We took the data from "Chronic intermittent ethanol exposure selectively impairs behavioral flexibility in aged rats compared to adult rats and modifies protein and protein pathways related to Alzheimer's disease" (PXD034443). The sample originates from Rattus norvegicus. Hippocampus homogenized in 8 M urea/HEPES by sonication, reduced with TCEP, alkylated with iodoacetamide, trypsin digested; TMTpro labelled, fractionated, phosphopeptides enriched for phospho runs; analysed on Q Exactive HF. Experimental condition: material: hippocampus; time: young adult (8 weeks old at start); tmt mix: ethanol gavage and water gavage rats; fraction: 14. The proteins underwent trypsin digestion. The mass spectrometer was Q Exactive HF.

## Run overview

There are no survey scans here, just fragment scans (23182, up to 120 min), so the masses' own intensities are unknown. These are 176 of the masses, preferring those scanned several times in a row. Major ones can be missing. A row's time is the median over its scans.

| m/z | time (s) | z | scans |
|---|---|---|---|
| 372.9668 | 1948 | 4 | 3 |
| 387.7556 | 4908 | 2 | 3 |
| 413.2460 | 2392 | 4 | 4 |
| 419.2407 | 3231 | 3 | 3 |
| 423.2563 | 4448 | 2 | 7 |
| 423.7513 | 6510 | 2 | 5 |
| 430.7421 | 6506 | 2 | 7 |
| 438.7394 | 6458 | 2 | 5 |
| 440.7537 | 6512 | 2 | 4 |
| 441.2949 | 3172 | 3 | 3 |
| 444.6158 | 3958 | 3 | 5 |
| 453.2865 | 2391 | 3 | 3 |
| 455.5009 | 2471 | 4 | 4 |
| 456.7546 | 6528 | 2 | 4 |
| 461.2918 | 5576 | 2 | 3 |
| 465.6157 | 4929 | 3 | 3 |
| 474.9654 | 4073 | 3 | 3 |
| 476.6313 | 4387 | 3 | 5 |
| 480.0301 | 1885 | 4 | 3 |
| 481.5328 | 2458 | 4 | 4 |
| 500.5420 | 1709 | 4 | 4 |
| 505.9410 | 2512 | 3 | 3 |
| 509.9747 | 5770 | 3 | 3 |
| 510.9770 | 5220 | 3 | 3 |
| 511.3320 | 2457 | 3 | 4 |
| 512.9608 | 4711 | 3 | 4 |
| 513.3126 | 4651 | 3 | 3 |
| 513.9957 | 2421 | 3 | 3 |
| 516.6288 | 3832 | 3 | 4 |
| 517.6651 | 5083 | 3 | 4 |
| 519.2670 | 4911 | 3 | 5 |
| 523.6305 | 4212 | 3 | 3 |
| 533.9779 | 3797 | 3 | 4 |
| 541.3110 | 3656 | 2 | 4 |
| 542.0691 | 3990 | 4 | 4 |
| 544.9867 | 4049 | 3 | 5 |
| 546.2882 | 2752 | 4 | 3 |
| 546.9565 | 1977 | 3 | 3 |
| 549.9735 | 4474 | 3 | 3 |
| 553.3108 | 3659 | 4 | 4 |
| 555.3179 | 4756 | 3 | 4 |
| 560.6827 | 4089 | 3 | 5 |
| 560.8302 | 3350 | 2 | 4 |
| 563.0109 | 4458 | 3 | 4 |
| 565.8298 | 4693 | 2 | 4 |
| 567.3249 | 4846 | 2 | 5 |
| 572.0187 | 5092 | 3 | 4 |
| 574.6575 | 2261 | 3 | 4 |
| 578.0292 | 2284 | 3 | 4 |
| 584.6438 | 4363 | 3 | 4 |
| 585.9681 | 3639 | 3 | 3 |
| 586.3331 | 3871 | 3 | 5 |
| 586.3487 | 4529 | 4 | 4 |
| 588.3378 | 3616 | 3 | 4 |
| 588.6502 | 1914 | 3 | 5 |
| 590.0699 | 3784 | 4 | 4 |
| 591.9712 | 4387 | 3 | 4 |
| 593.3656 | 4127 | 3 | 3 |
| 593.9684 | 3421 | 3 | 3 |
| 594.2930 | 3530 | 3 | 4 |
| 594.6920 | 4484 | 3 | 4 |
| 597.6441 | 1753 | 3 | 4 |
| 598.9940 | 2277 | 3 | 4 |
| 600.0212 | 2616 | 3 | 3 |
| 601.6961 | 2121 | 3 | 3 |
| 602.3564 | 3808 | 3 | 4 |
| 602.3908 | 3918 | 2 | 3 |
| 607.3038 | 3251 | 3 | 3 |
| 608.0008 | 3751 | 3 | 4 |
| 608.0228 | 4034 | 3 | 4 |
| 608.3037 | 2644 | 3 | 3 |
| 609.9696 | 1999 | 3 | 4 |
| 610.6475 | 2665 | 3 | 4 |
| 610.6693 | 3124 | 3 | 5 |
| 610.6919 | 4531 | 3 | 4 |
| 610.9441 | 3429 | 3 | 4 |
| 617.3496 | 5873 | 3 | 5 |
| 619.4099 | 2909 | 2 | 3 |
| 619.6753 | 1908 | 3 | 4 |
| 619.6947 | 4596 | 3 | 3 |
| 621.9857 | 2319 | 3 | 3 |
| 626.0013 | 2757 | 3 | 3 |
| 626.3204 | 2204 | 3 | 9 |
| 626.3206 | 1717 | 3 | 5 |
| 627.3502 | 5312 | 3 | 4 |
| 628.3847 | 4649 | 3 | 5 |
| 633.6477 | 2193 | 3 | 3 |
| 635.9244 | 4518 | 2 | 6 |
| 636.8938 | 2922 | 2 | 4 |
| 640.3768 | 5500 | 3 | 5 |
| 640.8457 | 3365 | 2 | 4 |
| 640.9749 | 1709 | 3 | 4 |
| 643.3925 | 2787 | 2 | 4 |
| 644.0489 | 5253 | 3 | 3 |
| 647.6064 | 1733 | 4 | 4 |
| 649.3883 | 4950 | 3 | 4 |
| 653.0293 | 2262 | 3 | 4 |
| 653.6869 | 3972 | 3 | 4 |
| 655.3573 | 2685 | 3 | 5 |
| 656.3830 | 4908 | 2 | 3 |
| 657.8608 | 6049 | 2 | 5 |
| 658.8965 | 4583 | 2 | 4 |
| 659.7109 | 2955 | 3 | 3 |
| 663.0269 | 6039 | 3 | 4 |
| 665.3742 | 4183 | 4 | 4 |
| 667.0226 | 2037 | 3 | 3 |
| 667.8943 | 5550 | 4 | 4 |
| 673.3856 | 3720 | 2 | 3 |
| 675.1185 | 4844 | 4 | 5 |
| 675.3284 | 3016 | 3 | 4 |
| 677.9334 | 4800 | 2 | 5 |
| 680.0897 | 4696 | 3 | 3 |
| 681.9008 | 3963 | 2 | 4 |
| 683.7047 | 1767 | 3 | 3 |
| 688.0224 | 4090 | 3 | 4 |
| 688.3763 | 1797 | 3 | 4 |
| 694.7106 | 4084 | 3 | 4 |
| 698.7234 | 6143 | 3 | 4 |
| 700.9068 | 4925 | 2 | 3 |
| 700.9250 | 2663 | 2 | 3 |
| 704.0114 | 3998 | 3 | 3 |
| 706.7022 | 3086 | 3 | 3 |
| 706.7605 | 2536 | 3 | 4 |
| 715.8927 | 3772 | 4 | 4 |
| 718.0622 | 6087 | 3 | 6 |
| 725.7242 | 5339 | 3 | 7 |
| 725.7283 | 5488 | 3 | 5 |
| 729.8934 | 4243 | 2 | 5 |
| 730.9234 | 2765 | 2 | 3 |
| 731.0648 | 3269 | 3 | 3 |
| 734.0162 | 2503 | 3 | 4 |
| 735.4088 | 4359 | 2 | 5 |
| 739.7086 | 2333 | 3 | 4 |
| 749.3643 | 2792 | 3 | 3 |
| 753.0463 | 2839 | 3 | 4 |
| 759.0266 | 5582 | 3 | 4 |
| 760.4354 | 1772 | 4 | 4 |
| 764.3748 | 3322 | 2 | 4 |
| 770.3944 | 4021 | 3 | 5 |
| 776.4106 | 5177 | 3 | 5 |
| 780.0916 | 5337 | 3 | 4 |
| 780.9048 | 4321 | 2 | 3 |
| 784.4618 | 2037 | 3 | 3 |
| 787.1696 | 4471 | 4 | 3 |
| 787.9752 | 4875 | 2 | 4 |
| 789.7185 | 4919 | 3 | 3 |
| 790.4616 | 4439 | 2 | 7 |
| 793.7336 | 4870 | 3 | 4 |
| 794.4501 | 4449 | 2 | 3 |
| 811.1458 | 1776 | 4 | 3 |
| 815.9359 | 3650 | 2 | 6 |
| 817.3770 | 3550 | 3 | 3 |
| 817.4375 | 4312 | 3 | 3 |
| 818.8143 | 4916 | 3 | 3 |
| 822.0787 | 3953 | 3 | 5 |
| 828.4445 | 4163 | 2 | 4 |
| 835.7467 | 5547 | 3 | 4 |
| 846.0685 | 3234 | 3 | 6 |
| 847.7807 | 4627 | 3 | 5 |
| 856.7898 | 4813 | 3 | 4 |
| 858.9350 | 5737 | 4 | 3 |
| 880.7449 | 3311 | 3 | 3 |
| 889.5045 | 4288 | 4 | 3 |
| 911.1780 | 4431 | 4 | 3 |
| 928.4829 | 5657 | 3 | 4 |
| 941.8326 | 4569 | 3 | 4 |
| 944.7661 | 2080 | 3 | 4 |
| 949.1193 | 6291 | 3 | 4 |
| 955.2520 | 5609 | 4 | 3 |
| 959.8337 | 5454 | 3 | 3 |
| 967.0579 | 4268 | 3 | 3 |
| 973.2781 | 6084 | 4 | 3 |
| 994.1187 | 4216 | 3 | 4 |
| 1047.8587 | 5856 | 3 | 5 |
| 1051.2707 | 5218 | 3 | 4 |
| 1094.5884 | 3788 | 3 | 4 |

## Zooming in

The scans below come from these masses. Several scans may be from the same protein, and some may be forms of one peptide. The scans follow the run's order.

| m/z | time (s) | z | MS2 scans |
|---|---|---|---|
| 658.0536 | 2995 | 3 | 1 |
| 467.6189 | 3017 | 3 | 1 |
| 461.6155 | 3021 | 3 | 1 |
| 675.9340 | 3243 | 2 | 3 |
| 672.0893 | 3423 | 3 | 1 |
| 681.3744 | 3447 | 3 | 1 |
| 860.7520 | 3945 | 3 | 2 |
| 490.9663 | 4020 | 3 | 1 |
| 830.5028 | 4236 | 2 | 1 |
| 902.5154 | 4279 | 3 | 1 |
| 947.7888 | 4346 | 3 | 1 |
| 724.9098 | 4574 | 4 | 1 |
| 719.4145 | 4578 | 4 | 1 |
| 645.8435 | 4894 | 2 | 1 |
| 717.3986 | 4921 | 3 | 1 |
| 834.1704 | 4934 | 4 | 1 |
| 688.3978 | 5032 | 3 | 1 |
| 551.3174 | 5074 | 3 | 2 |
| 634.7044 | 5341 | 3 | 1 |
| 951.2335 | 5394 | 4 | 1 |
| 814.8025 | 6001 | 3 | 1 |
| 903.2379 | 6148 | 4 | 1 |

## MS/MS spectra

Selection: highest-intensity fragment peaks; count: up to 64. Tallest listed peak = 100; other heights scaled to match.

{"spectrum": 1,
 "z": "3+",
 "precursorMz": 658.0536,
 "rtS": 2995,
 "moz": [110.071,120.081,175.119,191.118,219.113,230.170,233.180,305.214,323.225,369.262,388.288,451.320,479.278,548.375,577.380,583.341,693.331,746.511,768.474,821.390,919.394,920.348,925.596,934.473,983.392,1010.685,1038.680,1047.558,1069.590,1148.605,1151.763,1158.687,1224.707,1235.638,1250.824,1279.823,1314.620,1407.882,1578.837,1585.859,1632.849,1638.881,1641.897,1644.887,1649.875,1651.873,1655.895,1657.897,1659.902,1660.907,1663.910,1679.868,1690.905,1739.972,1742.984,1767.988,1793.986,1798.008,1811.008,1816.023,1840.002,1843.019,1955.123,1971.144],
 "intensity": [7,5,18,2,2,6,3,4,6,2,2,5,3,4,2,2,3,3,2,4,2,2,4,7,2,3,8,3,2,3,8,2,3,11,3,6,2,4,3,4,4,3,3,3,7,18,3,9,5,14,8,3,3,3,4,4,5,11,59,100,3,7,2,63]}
Match: (+304.21)-K(+304.21)STILQQQFN(+0.98)R, very strong
Protein: Talin 2 (Tln2, D3ZA84)
Ion assignments: 120.081 = imm(F), 175.119 = y1, 219.113 = y3++, 305.214 = whole tag, 369.262 = b1++, 693.331 = y5, 768.474 = b8++, 821.390 = y6, 925.596 = b3, 934.473 = y7, 1010.685 = a4, 1038.680 = b4, 1047.558 = y8, 1148.605 = y9, 1151.763 = b5, 1235.638 = y10, 1279.823 = b6, 1407.882 = b7

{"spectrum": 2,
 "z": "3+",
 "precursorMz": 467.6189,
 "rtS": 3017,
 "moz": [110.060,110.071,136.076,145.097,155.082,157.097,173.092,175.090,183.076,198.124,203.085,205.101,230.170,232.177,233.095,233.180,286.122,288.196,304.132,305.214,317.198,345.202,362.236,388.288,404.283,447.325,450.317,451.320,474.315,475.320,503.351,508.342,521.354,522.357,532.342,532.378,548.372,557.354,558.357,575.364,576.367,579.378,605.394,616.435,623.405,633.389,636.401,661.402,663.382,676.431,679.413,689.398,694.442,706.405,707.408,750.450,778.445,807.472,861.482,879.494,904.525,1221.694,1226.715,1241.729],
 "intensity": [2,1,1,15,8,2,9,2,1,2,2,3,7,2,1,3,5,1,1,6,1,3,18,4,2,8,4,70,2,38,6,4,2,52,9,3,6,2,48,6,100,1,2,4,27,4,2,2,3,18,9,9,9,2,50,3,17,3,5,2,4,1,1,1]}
Match: (+304.21)-GITMATAK(+304.21), very strong
Protein: Talin 2 (Tln2, D3ZA84)
Ion assignments: 145.097 = int. AT-CO, 155.082 = int. AT-H2O, 173.092 = int. AT, 175.090 = int. MA-CO, 203.085 = int. MA, 205.101 = int. TM-CO, 233.095 = int. TM, 286.122 = int. TMA-H2O, 304.132 = int. TMA, 305.214 = whole tag, 362.236 = b1, 447.325 = a2, 451.320 = y1, 475.320 = b2, 522.357 = y2, 548.372 = a3, 558.357 = b3-H2O, 576.367 = b3, 605.394 = y3-H2O, 623.405 = y3, 676.431 = y4-H2O, 679.413 = a4, 689.398 = b4-H2O, 694.442 = y4, 707.408 = b4, 750.450 = a5, 778.445 = b5, 807.472 = y5-H2O, 861.482 = b6-H2O, 879.494 = b6

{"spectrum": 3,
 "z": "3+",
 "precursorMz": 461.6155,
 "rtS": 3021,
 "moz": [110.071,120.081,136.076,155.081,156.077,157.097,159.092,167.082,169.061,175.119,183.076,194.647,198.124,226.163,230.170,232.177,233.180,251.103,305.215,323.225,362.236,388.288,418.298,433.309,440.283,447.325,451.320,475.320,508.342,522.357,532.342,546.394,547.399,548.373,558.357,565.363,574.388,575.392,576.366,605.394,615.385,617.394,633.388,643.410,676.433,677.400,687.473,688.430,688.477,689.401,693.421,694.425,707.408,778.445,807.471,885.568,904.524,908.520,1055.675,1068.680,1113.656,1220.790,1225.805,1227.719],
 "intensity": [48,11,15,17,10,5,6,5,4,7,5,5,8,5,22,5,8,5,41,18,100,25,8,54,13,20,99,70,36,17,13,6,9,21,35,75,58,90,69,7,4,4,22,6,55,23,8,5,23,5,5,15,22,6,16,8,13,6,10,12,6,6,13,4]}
Against scan 2, the neutral mass is about 18.01 Da lighter. Recurring here: scan 2's b1, b2, b3, b4, b5, y1 and y2. Moved by the same mass: that scan's y3 to 605.394, y4 to 676.433.
Match: (+304.21)-GITMAT(-18.01)AK(+304.21), strong
Protein: Talin 2 (Tln2, D3ZA84)
Ion assignments: 155.081 = int. AT(-18.01), 226.163 = y1++, 305.215 = whole tag, 362.236 = b1, 433.309 = y1-H2O, 447.325 = a2, 451.320 = y1, 475.320 = b2, 522.357 = y2, 548.373 = a3, 558.357 = b3-H2O, 576.366 = b3, 605.394 = y3, 676.433 = y4, 689.401 = b4-H2O, 707.408 = b4, 778.445 = b5, 807.471 = y5, 908.520 = y6

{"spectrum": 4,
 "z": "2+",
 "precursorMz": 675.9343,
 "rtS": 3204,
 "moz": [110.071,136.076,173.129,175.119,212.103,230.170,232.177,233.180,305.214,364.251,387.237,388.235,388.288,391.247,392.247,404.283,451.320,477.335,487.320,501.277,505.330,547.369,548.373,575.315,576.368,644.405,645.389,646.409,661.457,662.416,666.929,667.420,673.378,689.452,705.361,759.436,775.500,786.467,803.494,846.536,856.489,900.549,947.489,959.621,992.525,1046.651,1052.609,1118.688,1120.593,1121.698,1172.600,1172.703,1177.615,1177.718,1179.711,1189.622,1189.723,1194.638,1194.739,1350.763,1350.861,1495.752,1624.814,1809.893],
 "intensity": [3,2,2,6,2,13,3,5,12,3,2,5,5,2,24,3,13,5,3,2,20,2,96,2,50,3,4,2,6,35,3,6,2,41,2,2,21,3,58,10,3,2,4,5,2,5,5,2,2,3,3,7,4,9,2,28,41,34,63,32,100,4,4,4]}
Match: (+304.21)-SLAINPK(+304.21), very strong
Protein: Talin 2 (Tln2, D3ZA84)
Ion assignments: 212.103 = int. NP, 305.214 = whole tag, 364.251 = a1, 392.247 = b1, 451.320 = y1, 477.335 = a2, 487.320 = b2-H2O, 505.330 = b2, 548.373 = y2, 576.368 = b3, 644.405 = y3-H2O, 645.389 = y3-NH3, 661.457 = a4, 662.416 = y3, 666.929 = precursor-H2O++, 667.420 = precursor-NH3++, 689.452 = b4, 775.500 = y4, 786.467 = b5-NH3, 803.494 = b5, 846.536 = y5, 900.549 = b6, 959.621 = y6, 1350.861 = precursor

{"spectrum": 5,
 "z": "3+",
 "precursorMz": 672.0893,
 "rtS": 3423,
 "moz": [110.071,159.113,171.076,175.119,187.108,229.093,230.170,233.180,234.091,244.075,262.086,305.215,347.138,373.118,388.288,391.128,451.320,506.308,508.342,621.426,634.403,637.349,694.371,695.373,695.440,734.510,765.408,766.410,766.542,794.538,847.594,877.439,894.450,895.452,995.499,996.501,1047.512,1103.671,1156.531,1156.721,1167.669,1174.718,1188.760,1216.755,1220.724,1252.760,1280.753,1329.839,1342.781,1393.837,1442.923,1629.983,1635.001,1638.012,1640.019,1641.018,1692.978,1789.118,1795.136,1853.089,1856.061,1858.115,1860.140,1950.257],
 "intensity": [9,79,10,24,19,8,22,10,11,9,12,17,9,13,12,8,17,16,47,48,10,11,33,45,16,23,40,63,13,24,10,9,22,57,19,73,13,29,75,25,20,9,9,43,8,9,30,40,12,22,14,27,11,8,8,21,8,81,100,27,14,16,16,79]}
Match: (+304.21)-GK(+304.21)PM(+15.99)ELIIGK(+304.21), very strong
Protein: AH receptor-interacting protein (Aip, Q5FWY5)
Ion assignments: 305.215 = whole tag, 451.320 = y1, 508.342 = y2, 621.426 = y3, 734.510 = y4, 766.542 = a2, 794.538 = b2, 847.594 = y5, 1103.671 = b5-CH4SO, 1156.721 = y8-CH4SO, 1167.669 = b5, 1216.755 = b6-CH4SO, 1220.724 = y8, 1252.760 = a6, 1280.753 = b6, 1329.839 = b7-CH4SO, 1393.837 = b7, 1442.923 = b8-CH4SO

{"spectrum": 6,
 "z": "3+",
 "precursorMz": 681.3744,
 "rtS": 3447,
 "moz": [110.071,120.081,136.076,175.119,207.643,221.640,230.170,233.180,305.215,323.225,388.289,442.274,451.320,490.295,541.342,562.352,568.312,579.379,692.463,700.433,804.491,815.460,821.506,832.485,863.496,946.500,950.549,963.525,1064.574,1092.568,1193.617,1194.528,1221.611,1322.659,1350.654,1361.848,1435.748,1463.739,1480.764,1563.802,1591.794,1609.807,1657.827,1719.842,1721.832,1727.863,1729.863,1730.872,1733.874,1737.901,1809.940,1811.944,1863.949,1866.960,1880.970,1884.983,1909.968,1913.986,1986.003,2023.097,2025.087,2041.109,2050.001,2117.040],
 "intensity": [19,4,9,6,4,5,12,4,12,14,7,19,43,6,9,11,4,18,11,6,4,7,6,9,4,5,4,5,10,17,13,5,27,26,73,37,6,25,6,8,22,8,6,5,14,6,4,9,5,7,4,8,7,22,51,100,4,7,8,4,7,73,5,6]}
Match: (+304.21)-RIEEMEEELQK(+304.21), very strong
Protein: MIA SH3 domain ER export factor 3 (Mia3, A0ABK0LMS4)
Ion assignments: 305.215 = whole tag, 451.320 = y1, 562.352 = y2-NH3, 579.379 = y2, 692.463 = y3, 804.491 = a4, 815.460 = b4-NH3, 821.506 = y4, 832.485 = b4, 946.500 = b5-NH3, 950.549 = y5, 963.525 = b5, 1064.574 = a6, 1092.568 = b6, 1193.617 = a7, 1221.611 = b7, 1322.659 = y8-NH3, 1350.654 = b8, 1435.748 = a9, 1463.739 = b9, 1563.802 = y10-H2O, 1591.794 = b10

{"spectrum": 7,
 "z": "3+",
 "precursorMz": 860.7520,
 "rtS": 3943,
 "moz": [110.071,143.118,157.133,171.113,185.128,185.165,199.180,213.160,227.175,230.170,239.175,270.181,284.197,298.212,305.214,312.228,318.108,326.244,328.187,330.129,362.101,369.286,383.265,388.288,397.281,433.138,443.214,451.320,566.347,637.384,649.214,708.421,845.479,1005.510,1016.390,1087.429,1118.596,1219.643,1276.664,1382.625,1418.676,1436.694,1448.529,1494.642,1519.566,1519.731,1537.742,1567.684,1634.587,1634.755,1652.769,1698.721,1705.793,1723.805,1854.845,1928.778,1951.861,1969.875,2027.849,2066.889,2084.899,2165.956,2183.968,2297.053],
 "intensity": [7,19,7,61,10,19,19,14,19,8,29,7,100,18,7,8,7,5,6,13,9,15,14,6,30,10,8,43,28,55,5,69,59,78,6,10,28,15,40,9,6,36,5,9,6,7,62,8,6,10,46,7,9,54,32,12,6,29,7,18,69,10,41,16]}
Match: VAILVDDMADTC(+57.02)GTIC(+57.02)HAADK(+304.21), very strong
Protein: Ribose-phosphate pyrophosphokinase 1 (Prps1, P60892) (or a close relative)
Ion assignments: 110.071 = imm(H), 143.118 = a2, 157.133 = int. AI-CO, 171.113 = b2, 185.128 = int. AI, 185.165 = int. LV-CO, 199.180 = int. IL-CO, 213.160 = int. LV, 227.175 = int. IL, 284.197 = b3, 298.212 = int. AIL, 305.214 = whole tag, 326.244 = int. ILV, 328.187 = int. LVD, 330.129 = int. VDD, 362.101 = int. DDM, 369.286 = a4, 397.281 = b4, 433.138 = int. DDMA, 443.214 = int. LVDD, 451.320 = y1, 566.347 = y2, 637.384 = y3, 708.421 = y4, 845.479 = y5, 1005.510 = y6, 1118.596 = y7, 1219.643 = y8, 1276.664 = y9, 1418.676 = y10-H2O, 1436.694 = y10, 1519.731 = y11-H2O, 1537.742 = y11, 1634.755 = y12-H2O, 1652.769 = y12, 1705.793 = y13-H2O, 1723.805 = y13, 1854.845 = y14, 1951.861 = y15-H2O, 1969.875 = y15, 2066.889 = y16-H2O, 2084.899 = y16, 2165.956 = y17-H2O, 2183.968 = y17, 2297.053 = y18

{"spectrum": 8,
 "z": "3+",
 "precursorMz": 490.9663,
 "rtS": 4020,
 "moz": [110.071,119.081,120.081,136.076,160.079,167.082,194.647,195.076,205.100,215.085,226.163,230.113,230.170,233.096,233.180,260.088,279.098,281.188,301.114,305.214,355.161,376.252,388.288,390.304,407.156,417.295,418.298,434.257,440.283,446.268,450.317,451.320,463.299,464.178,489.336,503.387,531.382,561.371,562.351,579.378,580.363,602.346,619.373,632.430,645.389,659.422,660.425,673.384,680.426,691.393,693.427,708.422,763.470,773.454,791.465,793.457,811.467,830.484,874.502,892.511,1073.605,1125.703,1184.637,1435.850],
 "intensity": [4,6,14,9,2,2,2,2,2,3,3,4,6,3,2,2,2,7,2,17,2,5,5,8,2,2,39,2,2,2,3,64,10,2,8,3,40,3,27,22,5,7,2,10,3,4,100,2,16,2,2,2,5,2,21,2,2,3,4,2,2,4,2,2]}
Match: (+304.21)-LLEMTQK(+304.21), very strong
Protein: MIA SH3 domain ER export factor 3 (Mia3, A0ABK0LMS4)
Ion assignments: 205.100 = int. MT-CO, 215.085 = int. MT-H2O, 226.163 = y1++, 230.113 = int. TQ, 233.096 = int. MT, 305.214 = whole tag, 390.304 = a1, 418.298 = b1, 451.320 = y1, 503.387 = a2, 531.382 = b2, 561.371 = y2-H2O, 562.351 = y2-NH3, 579.378 = y2, 632.430 = a3, 660.425 = b3, 680.426 = y3, 763.470 = a4, 773.454 = b4-H2O, 791.465 = b4, 793.457 = y4-H2O, 811.467 = y4, 874.502 = b5-H2O, 892.511 = b5

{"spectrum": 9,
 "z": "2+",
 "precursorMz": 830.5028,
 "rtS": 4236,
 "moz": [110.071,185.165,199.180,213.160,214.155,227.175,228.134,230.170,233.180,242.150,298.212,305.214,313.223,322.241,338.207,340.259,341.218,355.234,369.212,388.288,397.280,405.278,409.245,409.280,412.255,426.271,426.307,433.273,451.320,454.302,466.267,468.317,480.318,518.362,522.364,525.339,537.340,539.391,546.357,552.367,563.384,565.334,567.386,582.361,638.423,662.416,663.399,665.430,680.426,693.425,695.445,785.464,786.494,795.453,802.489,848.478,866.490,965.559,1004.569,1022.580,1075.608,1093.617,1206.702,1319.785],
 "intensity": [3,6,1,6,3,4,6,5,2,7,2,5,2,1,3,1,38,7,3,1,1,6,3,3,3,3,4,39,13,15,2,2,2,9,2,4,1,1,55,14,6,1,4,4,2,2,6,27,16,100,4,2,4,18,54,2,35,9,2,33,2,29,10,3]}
Match: IVQLLAGVADQTK(+304.21), very strong
Protein: Electrogenic aspartate/glutamate antiporter SLC25A12, mitochondrial (Slc25a12, F1LX07)
Ion assignments: 185.165 = a2, 199.180 = int. LL-CO, 213.160 = b2, 214.155 = int. QL-CO, 227.175 = int. LL, 228.134 = int. VQ, 242.150 = int. QL, 298.212 = int. LLA, 305.214 = whole tag, 313.223 = a3, 341.218 = b3, 355.234 = int. QLL, 426.271 = int. QLLA, 426.307 = a4, 451.320 = y1, 454.302 = b4, 539.391 = a5, 552.367 = y2, 567.386 = b5, 638.423 = b6, 662.416 = y3-H2O, 663.399 = y3-NH3, 680.426 = y3, 695.445 = b7, 795.453 = y4, 848.478 = y5-H2O, 866.490 = y5, 965.559 = y6, 1004.569 = y7-H2O, 1022.580 = y7, 1075.608 = y8-H2O, 1093.617 = y8, 1206.702 = y9, 1319.785 = y10

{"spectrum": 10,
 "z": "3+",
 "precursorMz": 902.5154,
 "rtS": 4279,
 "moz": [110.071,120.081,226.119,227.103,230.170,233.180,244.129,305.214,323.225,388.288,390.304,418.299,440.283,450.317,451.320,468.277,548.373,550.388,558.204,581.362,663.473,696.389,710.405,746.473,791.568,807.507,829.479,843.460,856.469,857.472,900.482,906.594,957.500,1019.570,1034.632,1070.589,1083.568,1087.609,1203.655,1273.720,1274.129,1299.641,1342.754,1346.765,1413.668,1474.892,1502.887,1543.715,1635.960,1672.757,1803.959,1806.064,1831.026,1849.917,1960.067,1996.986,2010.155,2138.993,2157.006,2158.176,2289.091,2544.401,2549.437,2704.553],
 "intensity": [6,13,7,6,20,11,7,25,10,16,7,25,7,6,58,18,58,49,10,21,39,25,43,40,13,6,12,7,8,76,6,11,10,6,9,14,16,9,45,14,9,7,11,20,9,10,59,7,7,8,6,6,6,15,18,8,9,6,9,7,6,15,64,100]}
Match: (+304.21)-YIDFGGLK(+304.21)PSGSEPTPK(+304.21), very strong
Protein: Electrogenic aspartate/glutamate antiporter SLC25A12, mitochondrial (Slc25a12, F1LX07)
Ion assignments: 120.081 = imm(F), 305.214 = whole tag, 440.283 = a1, 451.320 = y1, 468.277 = b1, 548.373 = y2, 581.362 = b2, 696.389 = b3, 746.473 = y4, 843.460 = b4, 900.482 = b5, 957.500 = b6, 1019.570 = y7, 1070.589 = b7, 1203.655 = y9, 1474.892 = a8, 1502.887 = b8, 1635.960 = y10, 1806.064 = y12, 1831.026 = b12, 1960.067 = b13, 2010.155 = y14, 2158.176 = b15

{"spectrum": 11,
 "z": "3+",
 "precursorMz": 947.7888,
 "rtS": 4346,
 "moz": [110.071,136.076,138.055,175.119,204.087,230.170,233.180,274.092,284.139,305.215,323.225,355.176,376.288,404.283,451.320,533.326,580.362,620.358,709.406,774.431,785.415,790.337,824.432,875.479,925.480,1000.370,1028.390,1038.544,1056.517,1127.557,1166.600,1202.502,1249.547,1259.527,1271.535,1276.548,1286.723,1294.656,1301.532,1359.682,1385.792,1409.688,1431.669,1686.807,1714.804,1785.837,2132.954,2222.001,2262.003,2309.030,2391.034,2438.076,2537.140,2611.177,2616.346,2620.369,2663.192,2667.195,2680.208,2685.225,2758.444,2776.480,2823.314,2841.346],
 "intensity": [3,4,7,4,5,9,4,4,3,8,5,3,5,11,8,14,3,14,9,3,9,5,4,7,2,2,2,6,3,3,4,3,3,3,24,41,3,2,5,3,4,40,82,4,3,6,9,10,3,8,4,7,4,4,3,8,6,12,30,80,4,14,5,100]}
Match: (+304.21)-VESPGTYQQDPWAMTDEEK(+304.21) with a sodium ion in place of a proton (+21.982 Da) (unlocalised), strong
Protein: AH receptor-interacting protein (Aip, Q5FWY5)
Ion assignments: 136.076 = imm(Y), 305.215 = whole tag, 355.176 = int. PWA, 376.288 = a1, 404.283 = b1, 451.320 = y1, 533.326 = b2, 580.362 = y2, 620.358 = b3, 709.406 = y3, 774.431 = b5, 824.432 = y4, 875.479 = b6, 925.480 = y5, 1038.544 = b7, 1056.517 = y6, 1127.557 = y7, 1166.600 = b8, 1294.656 = b9, 1431.669 = b10, 1686.807 = a12, 1714.804 = b12, 1785.837 = b13, 2132.954 = b16, 2222.001 = y16, 2262.003 = b17, 2309.030 = y17, 2391.034 = b18, 2438.076 = y18, 2841.346 = precursor

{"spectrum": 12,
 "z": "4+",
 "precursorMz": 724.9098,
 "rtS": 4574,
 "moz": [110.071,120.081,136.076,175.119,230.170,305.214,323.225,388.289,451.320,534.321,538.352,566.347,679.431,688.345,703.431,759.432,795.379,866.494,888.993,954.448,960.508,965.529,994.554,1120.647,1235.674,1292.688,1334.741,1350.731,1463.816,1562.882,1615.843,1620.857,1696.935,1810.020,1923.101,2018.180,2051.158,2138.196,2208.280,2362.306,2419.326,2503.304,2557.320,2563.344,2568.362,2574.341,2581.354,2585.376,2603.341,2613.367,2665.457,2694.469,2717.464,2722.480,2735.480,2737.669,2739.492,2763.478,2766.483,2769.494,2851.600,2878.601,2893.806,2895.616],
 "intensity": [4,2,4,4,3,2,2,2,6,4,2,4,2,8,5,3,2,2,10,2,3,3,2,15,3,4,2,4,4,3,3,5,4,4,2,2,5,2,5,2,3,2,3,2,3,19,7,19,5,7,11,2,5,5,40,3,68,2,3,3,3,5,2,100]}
Match: not identified

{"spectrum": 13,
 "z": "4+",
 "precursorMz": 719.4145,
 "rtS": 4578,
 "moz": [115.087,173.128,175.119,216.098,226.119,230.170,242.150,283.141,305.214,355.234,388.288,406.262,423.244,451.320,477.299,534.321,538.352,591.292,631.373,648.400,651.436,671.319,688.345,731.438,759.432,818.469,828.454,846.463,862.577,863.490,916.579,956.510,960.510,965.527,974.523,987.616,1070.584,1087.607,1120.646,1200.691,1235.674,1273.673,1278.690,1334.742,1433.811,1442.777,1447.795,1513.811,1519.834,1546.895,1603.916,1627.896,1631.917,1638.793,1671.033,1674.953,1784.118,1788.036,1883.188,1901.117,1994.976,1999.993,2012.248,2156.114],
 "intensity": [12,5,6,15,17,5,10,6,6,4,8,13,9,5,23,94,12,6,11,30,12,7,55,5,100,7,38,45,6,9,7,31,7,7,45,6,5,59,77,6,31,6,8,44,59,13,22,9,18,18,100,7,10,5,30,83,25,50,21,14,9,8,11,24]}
Match: (+304.21)-TAGPQSQLLAGIVVDK(+304.21)PPSTMR, very strong
Protein: Gamma-adducin (Add3, Q62847)
Ion assignments: 175.119 = y1, 216.098 = int. QS, 226.119 = int. PQ, 242.150 = int. QL, 283.141 = int. GPQ, 305.214 = whole tag, 355.234 = int. QLL, 406.262 = b1, 477.299 = b2, 534.321 = b3, 591.292 = y5, 631.373 = b4, 671.319 = y6-NH3, 688.345 = y6, 731.438 = a5, 759.432 = b5, 818.469 = a6, 828.454 = b6-H2O, 846.463 = b6, 956.510 = b7-H2O, 974.523 = b7, 1070.584 = b8-NH3, 1087.607 = b8, 1120.646 = y7, 1200.691 = b9, 1235.674 = y8, 1334.742 = y9, 1433.811 = y10, 1546.895 = y11, 1603.916 = y12, 1674.953 = y13, 1788.036 = y14, 1901.117 = y15

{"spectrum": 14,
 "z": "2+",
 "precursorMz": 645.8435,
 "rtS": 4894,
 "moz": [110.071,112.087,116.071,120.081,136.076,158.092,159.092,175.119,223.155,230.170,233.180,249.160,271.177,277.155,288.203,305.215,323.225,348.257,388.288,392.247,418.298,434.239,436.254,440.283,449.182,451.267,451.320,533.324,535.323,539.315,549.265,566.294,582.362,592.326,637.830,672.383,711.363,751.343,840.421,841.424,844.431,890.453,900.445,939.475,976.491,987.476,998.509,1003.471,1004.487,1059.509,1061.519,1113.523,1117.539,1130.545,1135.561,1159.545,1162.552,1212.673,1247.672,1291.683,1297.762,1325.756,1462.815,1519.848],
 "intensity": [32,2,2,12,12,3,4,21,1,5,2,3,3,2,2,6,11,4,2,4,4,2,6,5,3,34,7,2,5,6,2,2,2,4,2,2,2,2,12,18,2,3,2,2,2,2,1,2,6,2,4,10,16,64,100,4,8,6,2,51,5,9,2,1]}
Match: (+304.21)-SFWDYIR, very strong
Protein: RUN domain-containing protein 3B (Rundc3b, Q3B7K9)
Ion assignments: 112.087 = imm(R-NH3), 120.081 = imm(F), 136.076 = imm(Y), 158.092 = y1-NH3, 159.092 = imm(W), 175.119 = y1, 271.177 = y2-NH3, 288.203 = y2, 305.215 = whole tag, 392.247 = b1, 434.239 = y3-NH3, 449.182 = int. FWD, 451.267 = y3, 539.315 = b2, 549.265 = y4-NH3, 566.294 = y4, 840.421 = b4

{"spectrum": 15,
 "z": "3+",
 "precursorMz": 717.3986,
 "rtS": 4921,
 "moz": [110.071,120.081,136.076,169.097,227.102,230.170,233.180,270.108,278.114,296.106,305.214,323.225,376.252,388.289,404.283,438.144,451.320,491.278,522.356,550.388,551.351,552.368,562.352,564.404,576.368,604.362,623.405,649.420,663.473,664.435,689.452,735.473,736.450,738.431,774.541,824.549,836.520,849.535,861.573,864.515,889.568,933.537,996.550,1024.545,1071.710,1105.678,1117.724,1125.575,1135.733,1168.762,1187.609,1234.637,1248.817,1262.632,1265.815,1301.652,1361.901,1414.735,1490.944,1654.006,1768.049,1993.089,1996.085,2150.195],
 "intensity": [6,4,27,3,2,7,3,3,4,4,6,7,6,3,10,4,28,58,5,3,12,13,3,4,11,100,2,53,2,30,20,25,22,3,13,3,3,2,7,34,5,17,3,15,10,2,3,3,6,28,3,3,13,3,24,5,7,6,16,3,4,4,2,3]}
Match: (+304.21)-VFLAEC(+57.02)YNLSPTK(+304.21), very strong
Protein: NT-3 growth factor receptor (Ntrk3, Q03351)
Ion assignments: 120.081 = imm(F), 136.076 = imm(Y), 305.214 = whole tag, 404.283 = b1, 438.144 = int. C(+57.02)YN, 451.320 = y1, 551.351 = b2, 552.368 = y2, 649.420 = y3, 664.435 = b3, 735.473 = b4, 736.450 = y4, 836.520 = a5, 849.535 = y5, 864.515 = b5, 996.550 = a6, 1024.545 = b6, 1187.609 = b7, 1301.652 = b8, 1414.735 = b9

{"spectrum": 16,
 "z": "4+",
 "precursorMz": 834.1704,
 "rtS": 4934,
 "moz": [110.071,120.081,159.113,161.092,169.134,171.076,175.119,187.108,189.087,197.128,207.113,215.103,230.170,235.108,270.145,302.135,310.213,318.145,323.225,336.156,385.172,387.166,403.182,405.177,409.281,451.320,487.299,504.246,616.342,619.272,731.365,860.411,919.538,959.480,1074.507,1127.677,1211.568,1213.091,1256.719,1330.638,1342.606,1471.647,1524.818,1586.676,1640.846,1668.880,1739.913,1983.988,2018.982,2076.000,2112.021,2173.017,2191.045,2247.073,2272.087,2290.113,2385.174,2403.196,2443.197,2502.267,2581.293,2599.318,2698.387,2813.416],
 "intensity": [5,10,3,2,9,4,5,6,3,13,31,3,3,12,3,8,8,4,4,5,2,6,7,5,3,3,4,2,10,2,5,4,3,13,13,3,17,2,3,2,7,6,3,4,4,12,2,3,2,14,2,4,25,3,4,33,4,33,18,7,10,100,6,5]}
Match: SFTSVDVPVIVNGK(+304.21)DEMHDVEDELAQR, very strong
Protein: Gamma-adducin (Add3, Q62847)
Ion assignments: 110.071 = imm(H), 120.081 = imm(F), 175.119 = y1, 207.113 = a2, 235.108 = b2, 302.135 = int. SVD, 310.213 = int. PVI, 318.145 = b3-H2O, 336.156 = b3, 403.182 = int. TSVD, 405.177 = b4-H2O, 409.281 = int. VPVI, 487.299 = y4, 504.246 = b5-H2O, 616.342 = y5, 619.272 = b6-H2O, 731.365 = y6, 860.411 = y7, 959.480 = y8, 1074.507 = y9, 1211.568 = y10, 1342.606 = y11, 1471.647 = y12, 1586.676 = y13, 2018.982 = y14, 2076.000 = y15, 2173.017 = y16-NH3, 2272.087 = y17-NH3, 2385.174 = y18-NH3, 2581.293 = y20-NH3

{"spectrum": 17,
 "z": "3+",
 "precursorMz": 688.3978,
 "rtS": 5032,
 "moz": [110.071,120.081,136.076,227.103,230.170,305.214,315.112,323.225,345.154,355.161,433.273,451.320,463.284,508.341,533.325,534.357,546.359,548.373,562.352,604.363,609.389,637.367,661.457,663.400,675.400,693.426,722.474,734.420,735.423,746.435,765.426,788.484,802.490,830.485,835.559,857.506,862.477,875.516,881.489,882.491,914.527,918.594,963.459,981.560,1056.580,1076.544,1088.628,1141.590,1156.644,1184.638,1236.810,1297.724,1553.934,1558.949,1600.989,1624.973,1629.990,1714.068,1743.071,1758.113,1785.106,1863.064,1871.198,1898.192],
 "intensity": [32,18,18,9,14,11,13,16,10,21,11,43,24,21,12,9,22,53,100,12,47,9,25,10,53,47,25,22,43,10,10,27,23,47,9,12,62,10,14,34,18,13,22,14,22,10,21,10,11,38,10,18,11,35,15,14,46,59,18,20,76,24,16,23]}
Match: (+304.21)-LDAALSGVGLPGC(+57.02)PK(+304.21), very strong
Protein: Mitogen-activated protein kinase kinase kinase 12 (Map3k12, Q63796)
Ion assignments: 305.214 = whole tag, 315.112 = int. PGC(+57.02), 451.320 = y1, 533.325 = b2, 548.373 = y2, 604.363 = b3, 675.400 = b4, 765.426 = y4, 788.484 = b5, 857.506 = b6-H2O, 862.477 = y5, 875.516 = b6, 914.527 = b7-H2O, 1088.628 = b9

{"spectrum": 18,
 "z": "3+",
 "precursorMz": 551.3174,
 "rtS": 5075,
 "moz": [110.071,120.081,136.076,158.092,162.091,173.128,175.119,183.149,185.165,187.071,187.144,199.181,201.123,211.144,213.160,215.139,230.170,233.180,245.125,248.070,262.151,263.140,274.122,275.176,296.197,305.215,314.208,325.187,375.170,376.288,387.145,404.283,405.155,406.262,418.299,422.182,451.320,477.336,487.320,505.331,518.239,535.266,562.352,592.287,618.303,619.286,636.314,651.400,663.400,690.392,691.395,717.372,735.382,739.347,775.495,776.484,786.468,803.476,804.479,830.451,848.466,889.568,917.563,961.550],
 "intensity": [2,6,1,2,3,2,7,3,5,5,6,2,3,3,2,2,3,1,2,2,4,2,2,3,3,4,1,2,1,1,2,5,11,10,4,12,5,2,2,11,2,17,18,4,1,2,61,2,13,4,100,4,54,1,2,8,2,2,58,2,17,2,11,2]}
Match: (+304.21)-TVGELLVTIC(+57.02)SR, very strong
Protein: Talin 2 (Tln2, D3ZA84)
Ion assignments: 158.092 = y1-NH3, 173.128 = int. VT-CO, 175.119 = y1, 185.165 = int. LV-CO, 187.071 = int. GE, 187.144 = int. TI-CO, 201.123 = int. VT, 213.160 = int. LV, 215.139 = int. TI, 245.125 = y2-NH3, 248.070 = int. C(+57.02)S, 262.151 = y2, 274.122 = int. IC(+57.02), 296.197 = int. LVT-H2O, 305.215 = whole tag, 314.208 = int. LVT, 375.170 = int. TIC(+57.02), 405.155 = y3-NH3, 406.262 = b1, 422.182 = y3, 477.336 = a2, 487.320 = b2-H2O, 505.331 = b2, 518.239 = y4-NH3, 535.266 = y4, 562.352 = b3, 618.303 = y5-H2O, 619.286 = y5-NH3, 636.314 = y5, 663.400 = a4, 691.395 = b4, 717.372 = y6-H2O, 735.382 = y6, 776.484 = a5, 786.468 = b5-H2O, 804.479 = b5, 830.451 = y7-H2O, 848.466 = y7, 889.568 = a6, 917.563 = b6, 961.550 = y8

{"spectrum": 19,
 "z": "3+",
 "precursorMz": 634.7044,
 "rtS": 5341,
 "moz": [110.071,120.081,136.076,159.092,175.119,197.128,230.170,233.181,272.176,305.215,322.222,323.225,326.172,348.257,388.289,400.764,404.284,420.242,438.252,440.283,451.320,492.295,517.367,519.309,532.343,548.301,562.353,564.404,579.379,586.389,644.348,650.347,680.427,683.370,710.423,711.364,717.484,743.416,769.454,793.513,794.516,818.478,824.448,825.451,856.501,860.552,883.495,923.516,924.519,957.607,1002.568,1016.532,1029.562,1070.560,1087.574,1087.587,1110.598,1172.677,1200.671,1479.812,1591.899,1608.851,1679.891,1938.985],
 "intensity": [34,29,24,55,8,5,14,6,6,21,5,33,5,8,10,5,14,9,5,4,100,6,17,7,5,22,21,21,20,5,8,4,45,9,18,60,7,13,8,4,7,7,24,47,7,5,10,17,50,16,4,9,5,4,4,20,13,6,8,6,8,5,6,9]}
Match: (+304.21)-DQYLVWLTQK(+304.21), very strong
Protein: Phosphatidylinositol 3-kinase regulatory subunit beta (Pik3r2, Q63788)
Ion assignments: 136.076 = imm(Y), 159.092 = imm(W), 305.215 = whole tag, 420.242 = b1, 451.320 = y1, 548.301 = b2, 562.353 = y2-NH3, 579.379 = y2, 680.427 = y3, 683.370 = a3, 711.364 = b3, 793.513 = y4, 824.448 = b4, 923.516 = b5
Further peaks fit a co-eluting peptide: (+304.21)-VISLTAC(+57.02)LVNQNLR/3 at m/z 635.70, with 175.119 = y1, 517.367 = b2, 644.348 = y5, 717.484 = b4, 743.416 = y6, 856.501 = y7, 1016.532 = y8, 1087.574 = y9

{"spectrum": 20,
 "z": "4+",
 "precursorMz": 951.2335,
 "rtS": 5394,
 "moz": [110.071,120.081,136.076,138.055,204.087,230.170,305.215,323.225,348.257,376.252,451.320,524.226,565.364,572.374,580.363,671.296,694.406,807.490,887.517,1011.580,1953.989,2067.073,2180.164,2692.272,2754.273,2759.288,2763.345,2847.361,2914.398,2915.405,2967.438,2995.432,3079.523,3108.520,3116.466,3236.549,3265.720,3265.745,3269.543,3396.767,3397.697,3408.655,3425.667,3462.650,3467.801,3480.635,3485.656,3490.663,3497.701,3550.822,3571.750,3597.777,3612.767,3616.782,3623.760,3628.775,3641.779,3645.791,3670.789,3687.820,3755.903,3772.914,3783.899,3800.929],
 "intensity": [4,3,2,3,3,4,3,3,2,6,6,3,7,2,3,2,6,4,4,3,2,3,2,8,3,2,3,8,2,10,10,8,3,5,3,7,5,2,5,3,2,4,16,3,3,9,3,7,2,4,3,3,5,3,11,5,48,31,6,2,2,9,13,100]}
Match: no confident match

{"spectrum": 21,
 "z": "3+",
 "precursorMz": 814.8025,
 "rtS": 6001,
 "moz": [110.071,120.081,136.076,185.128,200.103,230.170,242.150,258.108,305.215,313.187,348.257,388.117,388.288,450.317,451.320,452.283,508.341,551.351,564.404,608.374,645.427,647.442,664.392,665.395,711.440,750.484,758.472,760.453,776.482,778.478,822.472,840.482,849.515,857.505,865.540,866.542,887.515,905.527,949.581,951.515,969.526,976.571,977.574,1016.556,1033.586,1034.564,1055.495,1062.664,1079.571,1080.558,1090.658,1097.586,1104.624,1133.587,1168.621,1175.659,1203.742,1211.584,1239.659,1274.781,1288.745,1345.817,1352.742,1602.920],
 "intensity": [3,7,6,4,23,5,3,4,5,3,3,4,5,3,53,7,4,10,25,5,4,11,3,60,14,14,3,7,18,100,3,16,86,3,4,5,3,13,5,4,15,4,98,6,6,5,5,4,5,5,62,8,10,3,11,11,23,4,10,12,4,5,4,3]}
Match: (+304.21)-FVGGIAQIIAAQEEM(+15.99)LK(+304.21), very strong
Protein: Talin 2 (Tln2, D3ZA84)
Ion assignments: 120.081 = imm(F), 185.128 = int. IA, 200.103 = int. AQ, 242.150 = int. QI, 258.108 = int. QE, 305.215 = whole tag, 313.187 = int. IAQ, 451.320 = y1, 452.283 = b1, 551.351 = b2, 564.404 = y2, 608.374 = b3, 647.442 = y3-CH4SO, 665.395 = b4, 711.440 = y3, 750.484 = a5, 776.482 = y4-CH4SO, 778.478 = b5, 822.472 = y4-H2O, 840.482 = y4, 849.515 = b6, 905.527 = y5-CH4SO, 949.581 = a7, 951.515 = y5-H2O, 969.526 = y5, 977.574 = b7, 1033.586 = y6-CH4SO, 1062.664 = a8, 1079.571 = y6-H2O, 1080.558 = y6-NH3, 1090.658 = b8, 1097.586 = y6, 1104.624 = y7-CH4SO, 1168.621 = y7, 1175.659 = y8-CH4SO, 1203.742 = b9, 1239.659 = y8, 1274.781 = b10, 1288.745 = y9-CH4SO, 1345.817 = b11, 1352.742 = y9, 1602.920 = b13

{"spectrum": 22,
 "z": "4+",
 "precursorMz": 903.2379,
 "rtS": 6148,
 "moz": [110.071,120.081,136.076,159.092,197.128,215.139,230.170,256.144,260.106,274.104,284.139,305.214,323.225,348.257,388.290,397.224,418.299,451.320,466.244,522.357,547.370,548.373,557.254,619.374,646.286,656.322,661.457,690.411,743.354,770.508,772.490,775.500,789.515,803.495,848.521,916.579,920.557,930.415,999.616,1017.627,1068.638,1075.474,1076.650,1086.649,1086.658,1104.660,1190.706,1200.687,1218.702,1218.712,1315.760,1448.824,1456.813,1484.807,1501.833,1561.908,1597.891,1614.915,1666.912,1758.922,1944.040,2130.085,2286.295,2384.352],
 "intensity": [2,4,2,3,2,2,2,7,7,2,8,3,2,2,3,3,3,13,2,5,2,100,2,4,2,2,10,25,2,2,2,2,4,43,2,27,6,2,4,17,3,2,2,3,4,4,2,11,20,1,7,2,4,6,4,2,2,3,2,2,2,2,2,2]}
Match: (+304.21)-LSNAIITSNPWIC(+57.02)VSGELGDTGVMQIPK(+304.21) with an M+1 precursor, very strong
Protein: DENN domain containing 5B (Dennd5b, A0A8I5ZYN4)
Ion assignments: 159.092 = imm(W), 197.128 = int. IT-H2O, 215.139 = int. IT, 256.144 = int. PW-CO, 260.106 = int. C(+57.02)V, 274.104 = int. SGE, 284.139 = int. PW, 305.214 = whole tag, 397.224 = int. PWI, 418.299 = b1, 451.320 = y1, 548.373 = y2, 557.254 = int. PWIC(+57.02), 619.374 = b3, 656.322 = int. PWIC(+57.02)V, 661.457 = y3, 690.411 = b4, 743.354 = int. PWIC(+57.02)VS, 772.490 = y4-NH3, 775.500 = a5, 789.515 = y4, 803.495 = b5, 916.579 = b6, 920.557 = y5, 999.616 = b7-H2O, 1017.627 = b7, 1076.650 = y7, 1086.649 = b8-H2O, 1104.660 = b8, 1190.706 = a9, 1200.687 = b9-H2O, 1218.702 = b9, 1315.760 = b10, 1484.807 = b11-NH3, 1501.833 = b11, 1597.891 = b12-NH3, 1614.915 = b12, 1944.040 = b15-NH3, 2130.085 = b17-NH3

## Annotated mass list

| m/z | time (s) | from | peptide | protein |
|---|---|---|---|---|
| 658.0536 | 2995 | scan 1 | (+304.21)-K(+304.21)STILQQQFN(+0.98)R | Tln2 |
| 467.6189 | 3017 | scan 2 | (+304.21)-GITMATAK(+304.21) | Tln2 |
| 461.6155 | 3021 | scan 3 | (+304.21)-GITMAT(-18.01)AK(+304.21) | Tln2 |
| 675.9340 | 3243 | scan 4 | (+304.21)-SLAINPK(+304.21) | Tln2 |
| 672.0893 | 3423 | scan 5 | (+304.21)-GK(+304.21)PM(+15.99)ELIIGK(+304.21) | Aip |
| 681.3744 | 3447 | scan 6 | (+304.21)-RIEEMEEELQK(+304.21) | Mia3 |
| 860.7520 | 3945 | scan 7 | VAILVDDMADTC(+57.02)GTIC(+57.02)HAADK(+304.21) | Prps1 (or a close relative) |
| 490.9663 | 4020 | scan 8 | (+304.21)-LLEMTQK(+304.21) | Mia3 |
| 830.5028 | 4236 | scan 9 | IVQLLAGVADQTK(+304.21) | Slc25a12 |
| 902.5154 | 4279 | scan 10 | (+304.21)-YIDFGGLK(+304.21)PSGSEPTPK(+304.21) | Slc25a12 |
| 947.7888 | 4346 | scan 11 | (+304.21)-VESPGTYQQDPWAMTDEEK(+304.21) and a sodium ion in place of a proton (+21.982 Da), position not fixed by the fragments | Aip |
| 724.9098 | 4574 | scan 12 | no label | - |
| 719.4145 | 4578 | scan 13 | (+304.21)-TAGPQSQLLAGIVVDK(+304.21)PPSTMR | Add3 |
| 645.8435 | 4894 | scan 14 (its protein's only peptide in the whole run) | (+304.21)-SFWDYIR | Rundc3b (rests on one peptide) |
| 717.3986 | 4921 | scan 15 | (+304.21)-VFLAEC(+57.02)YNLSPTK(+304.21) | Ntrk3 |
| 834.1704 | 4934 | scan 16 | SFTSVDVPVIVNGK(+304.21)DEMHDVEDELAQR | Add3 |
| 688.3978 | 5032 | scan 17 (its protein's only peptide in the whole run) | (+304.21)-LDAALSGVGLPGC(+57.02)PK(+304.21) | Map3k12 (rests on one peptide) |
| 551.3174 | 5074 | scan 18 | (+304.21)-TVGELLVTIC(+57.02)SR | Tln2 |
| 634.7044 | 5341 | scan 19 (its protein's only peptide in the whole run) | (+304.21)-DQYLVWLTQK(+304.21) | Pik3r2 (rests on one peptide) |
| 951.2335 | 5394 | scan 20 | no label | - |
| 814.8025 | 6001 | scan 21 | (+304.21)-FVGGIAQIIAAQEEM(+15.99)LK(+304.21) | Tln2 |
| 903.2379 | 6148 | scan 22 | (+304.21)-LSNAIITSNPWIC(+57.02)VSGELGDTGVMQIPK(+304.21) with an M+1 precursor | Dennd5b |

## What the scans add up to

- Scans 1, 2, 3, 4, 18 and 21: 5 peptides of Talin 2 (Tln2, D3ZA84). These scans cover residues 111-122, 433-443, 1623-1629, 2184-2191 and 2511-2527 of its 2559 residues.
- Scans 5 and 11: 2 peptides of AH receptor-interacting protein (Aip, Q5FWY5). These scans cover residues 57-66 and 157-175 of its 330 residues.
- Scans 6 and 8: 2 peptides of MIA SH3 domain ER export factor 3 (Mia3, A0ABK0LMS4). These scans cover residues 1638-1648 and 1692-1698 of its 1968 residues.
- Scans 9 and 10: 2 peptides of Electrogenic aspartate/glutamate antiporter SLC25A12, mitochondrial (Slc25a12, F1LX07). These scans cover residues 56-68 and 605-621 of its 676 residues.
- Scans 13 and 16: 2 peptides of Gamma-adducin (Add3, Q62847). These scans cover residues 518-539 and 618-644 of its 705 residues.